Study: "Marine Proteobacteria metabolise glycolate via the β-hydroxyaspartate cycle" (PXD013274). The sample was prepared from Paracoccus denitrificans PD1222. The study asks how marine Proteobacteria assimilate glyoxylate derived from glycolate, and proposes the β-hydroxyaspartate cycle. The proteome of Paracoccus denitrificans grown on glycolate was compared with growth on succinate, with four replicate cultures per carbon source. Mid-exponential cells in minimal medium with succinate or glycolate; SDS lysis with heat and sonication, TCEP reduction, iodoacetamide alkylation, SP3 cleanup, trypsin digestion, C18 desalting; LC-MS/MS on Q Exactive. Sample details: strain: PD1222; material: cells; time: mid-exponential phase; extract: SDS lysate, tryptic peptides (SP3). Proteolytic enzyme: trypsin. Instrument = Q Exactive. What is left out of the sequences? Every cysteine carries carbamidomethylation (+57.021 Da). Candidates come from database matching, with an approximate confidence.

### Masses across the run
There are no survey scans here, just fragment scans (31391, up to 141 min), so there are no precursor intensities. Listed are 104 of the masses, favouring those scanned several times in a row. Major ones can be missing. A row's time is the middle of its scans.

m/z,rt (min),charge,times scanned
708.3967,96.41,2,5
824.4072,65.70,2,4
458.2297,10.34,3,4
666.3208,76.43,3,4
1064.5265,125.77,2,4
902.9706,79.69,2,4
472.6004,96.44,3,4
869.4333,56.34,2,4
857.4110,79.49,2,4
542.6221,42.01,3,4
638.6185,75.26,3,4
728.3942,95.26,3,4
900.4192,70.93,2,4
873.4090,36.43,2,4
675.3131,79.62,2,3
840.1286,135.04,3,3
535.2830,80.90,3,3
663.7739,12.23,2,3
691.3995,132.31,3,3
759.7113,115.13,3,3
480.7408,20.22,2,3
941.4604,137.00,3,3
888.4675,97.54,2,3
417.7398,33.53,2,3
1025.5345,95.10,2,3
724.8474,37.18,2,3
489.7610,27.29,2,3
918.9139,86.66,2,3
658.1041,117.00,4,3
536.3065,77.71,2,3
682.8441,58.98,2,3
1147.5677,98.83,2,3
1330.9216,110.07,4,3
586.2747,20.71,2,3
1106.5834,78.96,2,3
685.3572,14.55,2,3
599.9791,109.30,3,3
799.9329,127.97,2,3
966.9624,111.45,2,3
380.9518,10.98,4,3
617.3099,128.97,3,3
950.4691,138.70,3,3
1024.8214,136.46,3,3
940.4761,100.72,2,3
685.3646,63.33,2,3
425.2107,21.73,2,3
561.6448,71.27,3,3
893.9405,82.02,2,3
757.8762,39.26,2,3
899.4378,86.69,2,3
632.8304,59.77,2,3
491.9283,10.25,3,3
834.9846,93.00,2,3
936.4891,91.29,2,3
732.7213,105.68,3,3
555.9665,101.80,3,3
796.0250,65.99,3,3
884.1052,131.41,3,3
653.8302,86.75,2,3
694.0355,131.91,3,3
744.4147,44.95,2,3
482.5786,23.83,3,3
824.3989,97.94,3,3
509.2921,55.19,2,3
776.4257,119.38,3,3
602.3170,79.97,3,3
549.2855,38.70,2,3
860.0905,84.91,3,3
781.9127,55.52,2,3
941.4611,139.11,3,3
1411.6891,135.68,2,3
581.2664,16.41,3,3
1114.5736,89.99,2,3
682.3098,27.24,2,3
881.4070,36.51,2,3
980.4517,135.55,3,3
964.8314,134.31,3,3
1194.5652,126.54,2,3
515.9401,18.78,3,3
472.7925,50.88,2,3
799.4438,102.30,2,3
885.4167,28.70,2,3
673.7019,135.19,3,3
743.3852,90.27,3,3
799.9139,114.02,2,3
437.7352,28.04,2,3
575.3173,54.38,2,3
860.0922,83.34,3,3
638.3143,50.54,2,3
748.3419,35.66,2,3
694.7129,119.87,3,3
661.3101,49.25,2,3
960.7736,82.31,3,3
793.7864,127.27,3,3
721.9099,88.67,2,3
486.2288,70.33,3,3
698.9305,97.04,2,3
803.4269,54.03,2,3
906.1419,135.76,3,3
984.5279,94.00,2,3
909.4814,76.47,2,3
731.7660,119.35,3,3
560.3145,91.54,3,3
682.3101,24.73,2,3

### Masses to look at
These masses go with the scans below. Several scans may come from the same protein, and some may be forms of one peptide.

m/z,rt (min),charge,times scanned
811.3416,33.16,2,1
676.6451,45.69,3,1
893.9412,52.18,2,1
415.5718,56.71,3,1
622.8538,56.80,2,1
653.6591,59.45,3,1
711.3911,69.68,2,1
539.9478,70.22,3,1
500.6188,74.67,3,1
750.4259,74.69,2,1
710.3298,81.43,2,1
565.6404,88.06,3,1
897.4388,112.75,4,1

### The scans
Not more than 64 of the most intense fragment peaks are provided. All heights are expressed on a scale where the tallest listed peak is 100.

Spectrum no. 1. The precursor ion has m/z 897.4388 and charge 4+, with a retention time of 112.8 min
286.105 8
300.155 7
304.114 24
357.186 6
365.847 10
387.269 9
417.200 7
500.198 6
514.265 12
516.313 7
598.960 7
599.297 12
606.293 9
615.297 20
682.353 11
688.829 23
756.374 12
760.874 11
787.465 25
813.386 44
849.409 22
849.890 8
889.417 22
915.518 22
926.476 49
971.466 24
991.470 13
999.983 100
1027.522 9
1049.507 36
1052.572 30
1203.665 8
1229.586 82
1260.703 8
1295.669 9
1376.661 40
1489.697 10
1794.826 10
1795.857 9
Matched peaks:
m/z 286.105: internal TSD-H2O
m/z 304.114: internal TSD
m/z 357.186: b3
m/z 387.269: y3
m/z 417.200: internal LTSD
m/z 500.198: internal PGETD
m/z 514.265: b9++
m/z 516.313: y4
m/z 598.960: y16+++
m/z 599.297: y16+++ iso1
m/z 606.293: b11-H2O++
m/z 615.297: b11++
m/z 682.353: b6
m/z 688.829: b12++
m/z 756.374: y13++
m/z 787.465: y7
m/z 813.386: b7
m/z 849.409: y15++
m/z 889.417: y16-NH3++
m/z 915.518: y8
m/z 926.476: b8
m/z 971.466: y17++
m/z 991.470: y18-NH3++
m/z 999.983: y18++
m/z 1027.522: b9
m/z 1049.507: y19++
m/z 1052.572: y9
m/z 1229.586: b11
m/z 1295.669: y11
m/z 1376.661: b12
Call: EARPDIMLTSDFIVGFPGETDQDHQGTLELVR
Match confidence: almost certain

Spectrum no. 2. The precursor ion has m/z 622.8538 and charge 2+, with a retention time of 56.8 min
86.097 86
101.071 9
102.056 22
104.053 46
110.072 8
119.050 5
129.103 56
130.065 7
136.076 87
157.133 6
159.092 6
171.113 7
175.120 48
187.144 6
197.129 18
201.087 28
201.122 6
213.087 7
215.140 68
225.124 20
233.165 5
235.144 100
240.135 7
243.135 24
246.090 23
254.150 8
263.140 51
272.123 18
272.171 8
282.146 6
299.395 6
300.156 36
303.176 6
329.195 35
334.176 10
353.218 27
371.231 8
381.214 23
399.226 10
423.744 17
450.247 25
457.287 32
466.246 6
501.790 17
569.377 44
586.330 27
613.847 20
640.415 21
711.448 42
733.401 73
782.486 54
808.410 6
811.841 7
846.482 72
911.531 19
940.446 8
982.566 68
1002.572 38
Matched peaks:
m/z 86.097: imm(L/I)
m/z 102.056: a1
m/z 171.113: internal LG
m/z 175.120: y1
m/z 215.140: a2
m/z 225.124: b2-H2O
m/z 243.135: b2
m/z 282.146: b3-H2O
m/z 300.156: b3
m/z 329.195: y3
m/z 371.231: a4
m/z 381.214: b4-H2O
m/z 399.226: b4
m/z 423.744: y7++
m/z 450.247: b8-NH3++
m/z 457.287: y4
m/z 501.790: y9++
m/z 586.330: y5
m/z 613.847: parent-H2O++
m/z 733.401: y6
m/z 846.482: y7
m/z 1002.572: y9
Call: ELGVLFEKPGR
Match confidence: almost certain

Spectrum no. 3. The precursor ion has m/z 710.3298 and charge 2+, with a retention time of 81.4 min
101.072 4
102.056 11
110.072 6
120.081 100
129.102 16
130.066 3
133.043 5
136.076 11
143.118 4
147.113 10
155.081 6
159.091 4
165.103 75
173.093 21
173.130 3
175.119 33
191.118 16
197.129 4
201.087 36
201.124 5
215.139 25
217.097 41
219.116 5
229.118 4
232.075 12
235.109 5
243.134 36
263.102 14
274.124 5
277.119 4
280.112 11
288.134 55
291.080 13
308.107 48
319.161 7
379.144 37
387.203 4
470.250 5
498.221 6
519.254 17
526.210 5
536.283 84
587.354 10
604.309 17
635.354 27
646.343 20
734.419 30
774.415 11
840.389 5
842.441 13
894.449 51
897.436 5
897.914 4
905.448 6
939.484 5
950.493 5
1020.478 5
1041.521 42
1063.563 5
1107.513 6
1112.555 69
Matched peaks:
m/z 120.081: imm(F)
m/z 133.043: imm(C(cam))
m/z 136.076: imm(Y)
m/z 175.119: y1
m/z 197.129: internal VP
m/z 232.075: internal CA
m/z 280.112: a2
m/z 308.107: b2
m/z 379.144: b3
m/z 498.221: a4
m/z 519.254: y4-NH3
m/z 526.210: b4
m/z 536.283: y4
m/z 635.354: y5
m/z 734.419: y6
m/z 894.449: y7
m/z 1041.521: y8
m/z 1112.555: y9
Call: FCAFCVVPYTR
Match confidence: almost certain

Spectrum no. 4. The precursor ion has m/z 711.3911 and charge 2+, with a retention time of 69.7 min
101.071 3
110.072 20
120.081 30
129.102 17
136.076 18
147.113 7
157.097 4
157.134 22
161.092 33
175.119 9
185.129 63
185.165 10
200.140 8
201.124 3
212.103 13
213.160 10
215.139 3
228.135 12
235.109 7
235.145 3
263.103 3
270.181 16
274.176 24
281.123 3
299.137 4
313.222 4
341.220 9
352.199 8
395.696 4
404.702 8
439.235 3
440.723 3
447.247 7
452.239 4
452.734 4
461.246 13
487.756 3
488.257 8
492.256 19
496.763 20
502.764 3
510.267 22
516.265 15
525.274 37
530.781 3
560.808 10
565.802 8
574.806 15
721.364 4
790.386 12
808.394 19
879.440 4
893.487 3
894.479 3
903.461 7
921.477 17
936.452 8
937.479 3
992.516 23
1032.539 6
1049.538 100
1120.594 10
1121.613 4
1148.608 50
Matched peaks:
m/z 110.072: imm(H)
m/z 129.102: internal GV-CO
m/z 157.097: internal GV
m/z 157.134: internal LA-CO
m/z 161.092: y2
m/z 185.129: internal LA
m/z 185.165: internal VL-CO
m/z 201.124: internal SL
m/z 212.103: internal PN
m/z 213.160: internal VL
m/z 215.139: b2
m/z 228.135: internal AGV
m/z 270.181: internal GVL
m/z 274.176: y3
m/z 281.123: internal PNS-H2O
m/z 299.137: internal PNS
m/z 341.220: internal LAGV
m/z 352.199: b3
m/z 395.696: b8-H2O++
m/z 404.702: b8++
m/z 439.235: b4
m/z 452.239: b9-H2O++
m/z 452.734: b9-NH3++
m/z 461.246: b9++
m/z 487.756: b10-H2O++
m/z 492.256: b5-H2O
m/z 496.763: b10++
m/z 510.267: b5
m/z 516.265: b11-H2O++
m/z 525.274: b11++
m/z 565.802: b12-H2O++
m/z 574.806: b12++
m/z 721.364: b7
m/z 790.386: b8-H2O
m/z 808.394: b8
m/z 893.487: a9
m/z 903.461: b9-H2O
m/z 921.477: b9
m/z 992.516: b10
m/z 1049.538: b11
m/z 1148.608: b12
Call: ITHSAPNSLAGVLAA
Match confidence: almost certain

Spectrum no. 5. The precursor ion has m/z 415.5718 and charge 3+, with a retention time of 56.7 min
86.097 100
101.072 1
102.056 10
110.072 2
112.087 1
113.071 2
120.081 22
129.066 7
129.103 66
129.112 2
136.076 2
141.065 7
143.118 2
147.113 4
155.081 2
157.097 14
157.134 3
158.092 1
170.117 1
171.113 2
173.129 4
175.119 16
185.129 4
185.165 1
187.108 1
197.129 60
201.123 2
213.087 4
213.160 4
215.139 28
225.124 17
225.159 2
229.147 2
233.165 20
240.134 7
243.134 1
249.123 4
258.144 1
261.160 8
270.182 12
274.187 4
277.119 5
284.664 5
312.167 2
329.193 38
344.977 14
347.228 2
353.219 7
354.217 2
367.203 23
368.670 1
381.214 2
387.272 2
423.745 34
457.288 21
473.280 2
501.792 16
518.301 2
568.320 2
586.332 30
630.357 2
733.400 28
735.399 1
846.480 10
The same neutral mass as scan 2, at another charge and at about the same time. The peaks in common include scan 2's y1, y3, y4, y5, y6, y7, y7++ and y9++.
Matched peaks:
m/z 86.097: imm(L/I)
m/z 102.056: a1
m/z 112.087: imm(R-NH3)
m/z 120.081: imm(F)
m/z 129.103: internal GV-CO
m/z 129.112: imm(R)
m/z 143.118: internal LG-CO
m/z 155.081: internal PG
m/z 157.097: internal GV
m/z 158.092: y1-NH3
m/z 171.113: internal LG
m/z 175.119: y1
m/z 185.165: internal VL-CO
m/z 213.160: internal VL
m/z 215.139: a2
m/z 225.124: b2-H2O
m/z 229.147: y4++
m/z 233.165: internal LF-CO
m/z 240.134: internal EK-H2O
m/z 243.134: b2
m/z 249.123: internal FE-CO
m/z 258.144: internal EK
m/z 261.160: internal LF
m/z 270.182: internal LGV
m/z 277.119: internal FE
m/z 284.664: y5-H2O++
m/z 312.167: y3-NH3
m/z 329.193: y3
m/z 367.203: y6++
m/z 381.214: b4-H2O
m/z 423.745: y7++
m/z 457.288: y4
m/z 473.280: y8++
m/z 501.792: y9++
m/z 518.301: internal LFEK
m/z 568.320: y5-H2O
m/z 586.332: y5
m/z 733.400: y6
m/z 846.480: y7
Call: ELGVLFEKPGR
Match confidence: almost certain

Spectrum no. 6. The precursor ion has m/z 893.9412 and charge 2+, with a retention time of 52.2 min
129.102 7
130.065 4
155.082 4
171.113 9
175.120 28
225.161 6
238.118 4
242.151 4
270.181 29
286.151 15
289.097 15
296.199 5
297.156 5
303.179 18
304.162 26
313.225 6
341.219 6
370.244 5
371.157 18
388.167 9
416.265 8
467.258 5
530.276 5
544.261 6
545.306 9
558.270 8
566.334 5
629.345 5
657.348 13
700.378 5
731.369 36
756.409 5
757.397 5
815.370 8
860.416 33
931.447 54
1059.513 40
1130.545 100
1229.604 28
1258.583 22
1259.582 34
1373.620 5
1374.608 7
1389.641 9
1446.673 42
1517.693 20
Matched peaks:
m/z 171.113: b2
m/z 175.120: y1
m/z 242.151: internal IQ
m/z 270.181: b3
m/z 286.151: y2-NH3
m/z 289.097: internal AGC
m/z 303.179: y2
m/z 313.225: a4
m/z 341.219: b4
m/z 388.167: internal VAGC
m/z 416.265: y3
m/z 530.276: a6
m/z 545.306: y4
m/z 558.270: b6
m/z 629.345: a7
m/z 657.348: b7
m/z 731.369: y6
m/z 860.416: y7
m/z 931.447: y8
m/z 1059.513: y9
m/z 1130.545: y10
m/z 1229.604: y11
m/z 1389.641: y12
m/z 1446.673: y13
m/z 1517.693: y14
Call: IGVAGCVAQAEGEEIQR
Match confidence: almost certain

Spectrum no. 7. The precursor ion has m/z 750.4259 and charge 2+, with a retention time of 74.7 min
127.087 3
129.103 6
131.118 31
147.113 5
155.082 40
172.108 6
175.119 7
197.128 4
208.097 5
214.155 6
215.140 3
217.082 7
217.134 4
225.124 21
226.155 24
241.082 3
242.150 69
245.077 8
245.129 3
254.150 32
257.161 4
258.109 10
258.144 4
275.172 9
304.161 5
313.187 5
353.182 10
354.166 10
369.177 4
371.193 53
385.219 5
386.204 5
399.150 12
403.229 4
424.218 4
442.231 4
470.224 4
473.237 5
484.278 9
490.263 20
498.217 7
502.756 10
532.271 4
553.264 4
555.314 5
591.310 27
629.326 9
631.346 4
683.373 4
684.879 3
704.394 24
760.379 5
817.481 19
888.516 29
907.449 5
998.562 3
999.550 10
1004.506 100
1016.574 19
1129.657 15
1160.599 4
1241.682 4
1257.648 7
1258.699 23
Matched peaks:
m/z 129.103: y1-H2O
m/z 147.113: y1
m/z 197.128: internal LT-H2O
m/z 214.155: a2
m/z 215.140: internal LT
m/z 225.124: b2-NH3
m/z 242.150: b2
m/z 257.161: y2-H2O
m/z 258.109: internal QE
m/z 258.144: y2-NH3
m/z 275.172: y2
m/z 313.187: internal LQA
m/z 353.182: b3-H2O
m/z 354.166: b3-NH3
m/z 371.193: b3
m/z 385.219: y3-H2O
m/z 386.204: y3-NH3
m/z 403.229: y3
m/z 442.231: internal ELQA
m/z 473.237: y4-NH3
m/z 484.278: b4
m/z 490.263: y4
m/z 591.310: y5
m/z 683.373: b6
m/z 684.879: y12-H2O++
m/z 704.394: y6
m/z 817.481: y7
m/z 888.516: y8
m/z 998.562: y9-H2O
m/z 999.550: y9-NH3
m/z 1016.574: y9
m/z 1129.657: y10
m/z 1241.682: y11-NH3
m/z 1258.699: y11
Call: LQELQALLTSQQK
Match confidence: almost certain
Likely interfering peptide: DEPGVPFEVVEER, charge 2, m/z 751.36; its peaks: y1 175.119, b2 245.077, y2 304.161, b4 399.150, b5 498.217, y4 532.271, y5 631.346, y6 760.379, y7 907.449, y8 1004.506, y10 1160.599, y11 1257.648

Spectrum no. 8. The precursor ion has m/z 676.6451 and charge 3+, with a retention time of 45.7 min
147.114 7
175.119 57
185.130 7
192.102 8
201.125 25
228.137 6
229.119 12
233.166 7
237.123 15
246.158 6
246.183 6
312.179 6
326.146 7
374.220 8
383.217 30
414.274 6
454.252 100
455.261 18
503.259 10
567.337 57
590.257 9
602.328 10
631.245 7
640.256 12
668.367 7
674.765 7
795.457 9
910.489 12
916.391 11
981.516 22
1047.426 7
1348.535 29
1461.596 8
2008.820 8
Matched peaks:
m/z 175.119: y1
m/z 185.130: internal IA
m/z 201.125: internal DL-CO
m/z 229.119: internal DL
m/z 237.123: a2
m/z 312.179: y2
m/z 326.146: internal TSH
m/z 383.217: y3
m/z 454.252: y4
m/z 567.337: y5
m/z 590.257: b5
m/z 674.765: b12++
m/z 795.457: y7
m/z 910.489: y8
m/z 916.391: b8
m/z 981.516: y9
m/z 1047.426: b9
m/z 1348.535: b12
m/z 1461.596: b13
Call: YTTSHPNDMADDLIAAHR
Match confidence: almost certain

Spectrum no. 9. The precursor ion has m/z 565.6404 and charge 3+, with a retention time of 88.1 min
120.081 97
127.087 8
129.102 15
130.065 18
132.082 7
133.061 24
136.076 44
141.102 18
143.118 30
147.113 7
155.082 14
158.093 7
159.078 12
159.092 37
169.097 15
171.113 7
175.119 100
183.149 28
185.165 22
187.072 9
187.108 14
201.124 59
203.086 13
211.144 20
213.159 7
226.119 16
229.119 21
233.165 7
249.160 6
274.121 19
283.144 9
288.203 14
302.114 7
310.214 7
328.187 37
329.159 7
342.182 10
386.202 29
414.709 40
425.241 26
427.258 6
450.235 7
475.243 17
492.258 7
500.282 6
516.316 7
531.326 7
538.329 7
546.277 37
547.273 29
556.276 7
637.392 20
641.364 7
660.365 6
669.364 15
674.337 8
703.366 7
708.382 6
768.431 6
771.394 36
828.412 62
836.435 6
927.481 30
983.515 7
Matched peaks:
m/z 136.076: imm(Y)
m/z 158.093: y1-NH3
m/z 175.119: y1
m/z 310.214: internal PIV
m/z 328.187: internal IVD
m/z 329.159: y5-NH3++
m/z 342.182: b3
m/z 386.202: y6++
m/z 414.709: y7++
m/z 425.241: internal PIVD
m/z 427.258: internal VDLV
m/z 475.243: y3
m/z 546.277: y4
m/z 556.276: b5
m/z 637.392: internal PIVDLV
m/z 669.364: b6
m/z 674.337: y5
m/z 768.431: b7
m/z 771.394: y6
m/z 828.412: y7
m/z 927.481: y8
Call: MPIVDLVVGPQAYHR
Match confidence: almost certain

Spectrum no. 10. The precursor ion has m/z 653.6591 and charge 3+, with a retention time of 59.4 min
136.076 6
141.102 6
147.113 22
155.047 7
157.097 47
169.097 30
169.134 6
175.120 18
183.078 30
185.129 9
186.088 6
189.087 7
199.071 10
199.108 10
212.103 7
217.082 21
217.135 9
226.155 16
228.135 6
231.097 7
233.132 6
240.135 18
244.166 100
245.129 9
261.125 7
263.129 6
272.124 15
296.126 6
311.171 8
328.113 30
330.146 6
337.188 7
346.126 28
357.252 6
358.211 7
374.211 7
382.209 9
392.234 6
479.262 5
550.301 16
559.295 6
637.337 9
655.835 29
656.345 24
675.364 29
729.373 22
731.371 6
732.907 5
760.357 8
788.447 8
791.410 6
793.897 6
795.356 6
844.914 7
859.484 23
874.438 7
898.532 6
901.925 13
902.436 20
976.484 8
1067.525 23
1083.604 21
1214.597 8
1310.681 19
Matched peaks:
m/z 147.113: y1
m/z 157.097: b2
m/z 226.155: y2-H2O
m/z 244.166: y2
m/z 272.124: b3
m/z 328.113: internal DTE-H2O
m/z 346.126: internal DTE
m/z 357.252: y3
m/z 655.835: y11++
m/z 729.373: y12++
m/z 793.897: y13++
m/z 898.532: y7
m/z 901.925: y15++
m/z 1310.681: y11
Call: GVDTEFPAEDKFEHLPK
Match confidence: highly likely

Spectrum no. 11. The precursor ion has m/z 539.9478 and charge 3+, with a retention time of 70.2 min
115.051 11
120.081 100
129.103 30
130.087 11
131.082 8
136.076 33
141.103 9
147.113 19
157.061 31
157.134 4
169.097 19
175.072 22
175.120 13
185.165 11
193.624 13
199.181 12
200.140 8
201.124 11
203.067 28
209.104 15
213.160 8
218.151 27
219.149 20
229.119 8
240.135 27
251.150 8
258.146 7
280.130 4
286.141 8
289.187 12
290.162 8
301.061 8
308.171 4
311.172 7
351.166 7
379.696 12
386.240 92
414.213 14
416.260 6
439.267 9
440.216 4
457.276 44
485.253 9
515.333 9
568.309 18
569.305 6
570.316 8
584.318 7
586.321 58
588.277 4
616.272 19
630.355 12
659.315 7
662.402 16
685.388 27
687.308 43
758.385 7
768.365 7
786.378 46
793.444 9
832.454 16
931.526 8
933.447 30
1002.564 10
Matched peaks:
m/z 120.081: imm(F)
m/z 129.103: y1-H2O
m/z 130.087: y1-NH3
m/z 136.076: imm(Y)
m/z 141.103: internal AP-CO
m/z 147.113: y1
m/z 169.097: internal AP
m/z 175.072: a2
m/z 193.624: y4++
m/z 200.140: y2-H2O
m/z 201.124: y2-NH3
m/z 203.067: b2
m/z 209.104: internal HA
m/z 218.151: y2
m/z 229.119: internal VE
m/z 240.135: internal APA
m/z 251.150: internal LH
m/z 289.187: y3
m/z 308.171: internal HAV
m/z 311.172: internal APAA
m/z 386.240: y4
m/z 414.213: internal YLH
m/z 457.276: y5
m/z 485.253: internal YLHA
m/z 568.309: y6-H2O
m/z 570.316: y11++
m/z 586.321: y6
m/z 588.277: a5
m/z 616.272: b5
m/z 659.315: a6
m/z 685.388: y7
m/z 687.308: b6
m/z 758.385: a7
m/z 768.365: b7-H2O
m/z 786.378: b7
m/z 832.454: y8
m/z 931.526: y9
m/z 933.447: b8
m/z 1002.564: y10
Call: SDYLHAVFVEAPAAK
Match confidence: almost certain

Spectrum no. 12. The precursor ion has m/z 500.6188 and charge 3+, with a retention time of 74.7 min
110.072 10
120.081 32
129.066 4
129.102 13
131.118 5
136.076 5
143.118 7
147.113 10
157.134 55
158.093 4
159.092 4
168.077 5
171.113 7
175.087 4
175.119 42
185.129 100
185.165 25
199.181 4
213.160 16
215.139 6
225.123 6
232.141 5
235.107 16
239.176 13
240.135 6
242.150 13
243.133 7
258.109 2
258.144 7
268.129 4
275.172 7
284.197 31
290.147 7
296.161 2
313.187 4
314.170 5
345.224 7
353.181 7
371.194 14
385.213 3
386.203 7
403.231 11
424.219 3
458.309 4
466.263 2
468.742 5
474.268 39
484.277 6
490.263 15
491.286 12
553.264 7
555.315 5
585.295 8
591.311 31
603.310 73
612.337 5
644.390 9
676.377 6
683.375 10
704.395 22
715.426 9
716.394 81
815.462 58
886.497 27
The same neutral mass as scan 7, in a different charge state and at about the same time. The peaks in common include scan 7's b4, b6, y1, y2, y3, y4, y5 and y6.
Matched peaks:
m/z 129.102: y1-H2O
m/z 147.113: y1
m/z 225.123: b2-NH3
m/z 242.150: b2
m/z 258.144: y2-NH3
m/z 275.172: y2
m/z 296.161: y5++
m/z 353.181: b3-H2O
m/z 371.194: b3
m/z 386.203: y3-NH3
m/z 403.231: y3
m/z 466.263: b4-H2O
m/z 484.277: b4
m/z 490.263: y4
m/z 591.311: y5
m/z 612.337: b5
m/z 683.375: b6
m/z 704.395: y6
Call: LQELQALLTSQQK
Match confidence: almost certain

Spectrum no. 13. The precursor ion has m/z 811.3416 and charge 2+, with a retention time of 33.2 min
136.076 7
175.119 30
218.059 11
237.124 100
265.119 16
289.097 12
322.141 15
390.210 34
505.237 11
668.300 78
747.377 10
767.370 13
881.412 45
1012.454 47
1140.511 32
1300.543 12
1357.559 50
Matched peaks:
m/z 136.076: imm(Y)
m/z 175.119: y1
m/z 218.059: internal GC
m/z 237.124: a2
m/z 265.119: b2
m/z 289.097: internal CQ
m/z 322.141: b3
m/z 390.210: y3
m/z 505.237: y4
m/z 668.300: y5
m/z 767.370: y6
m/z 881.412: y7
m/z 1012.454: y8
m/z 1140.511: y9
m/z 1300.543: y10
m/z 1357.559: y11
Call: TYGCQMNVYDSQR
Match confidence: almost certain

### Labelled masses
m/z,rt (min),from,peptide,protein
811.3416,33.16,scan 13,TYGCQMNVYDSQR,miaB
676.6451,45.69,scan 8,YTTSHPNDMADDLIAAHR,miaB
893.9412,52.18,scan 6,IGVAGCVAQAEGEEIQR,miaB
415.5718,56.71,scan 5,ELGVLFEKPGR,miaB
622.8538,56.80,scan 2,ELGVLFEKPGR,miaB
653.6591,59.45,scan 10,GVDTEFPAEDKFEHLPK,miaB
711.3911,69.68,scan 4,ITHSAPNSLAGVLAA,miaB
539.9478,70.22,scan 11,SDYLHAVFVEAPAAK,miaB
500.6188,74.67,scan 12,LQELQALLTSQQK,miaB
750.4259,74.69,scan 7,LQELQALLTSQQK,miaB
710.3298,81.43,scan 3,FCAFCVVPYTR,miaB
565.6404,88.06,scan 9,MPIVDLVVGPQAYHR,miaB
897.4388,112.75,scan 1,EARPDIMLTSDFIVGFPGETDQDHQGTLELVR,miaB

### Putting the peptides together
- Scans 1, 2, 3, 4, 5, 6, 7, 8, 9, 10, 11, 12 and 13: 11 peptides of tRNA-2-methylthio-N(6)-dimethylallyladenosine synthase (miaB, A1B8C4). These scans cover residues 19-31, 87-103, 105-119, 129-145, 166-176, 242-259, 301-332, 367-379, 389-399, 408-422 and 431-445 of its 445 residues.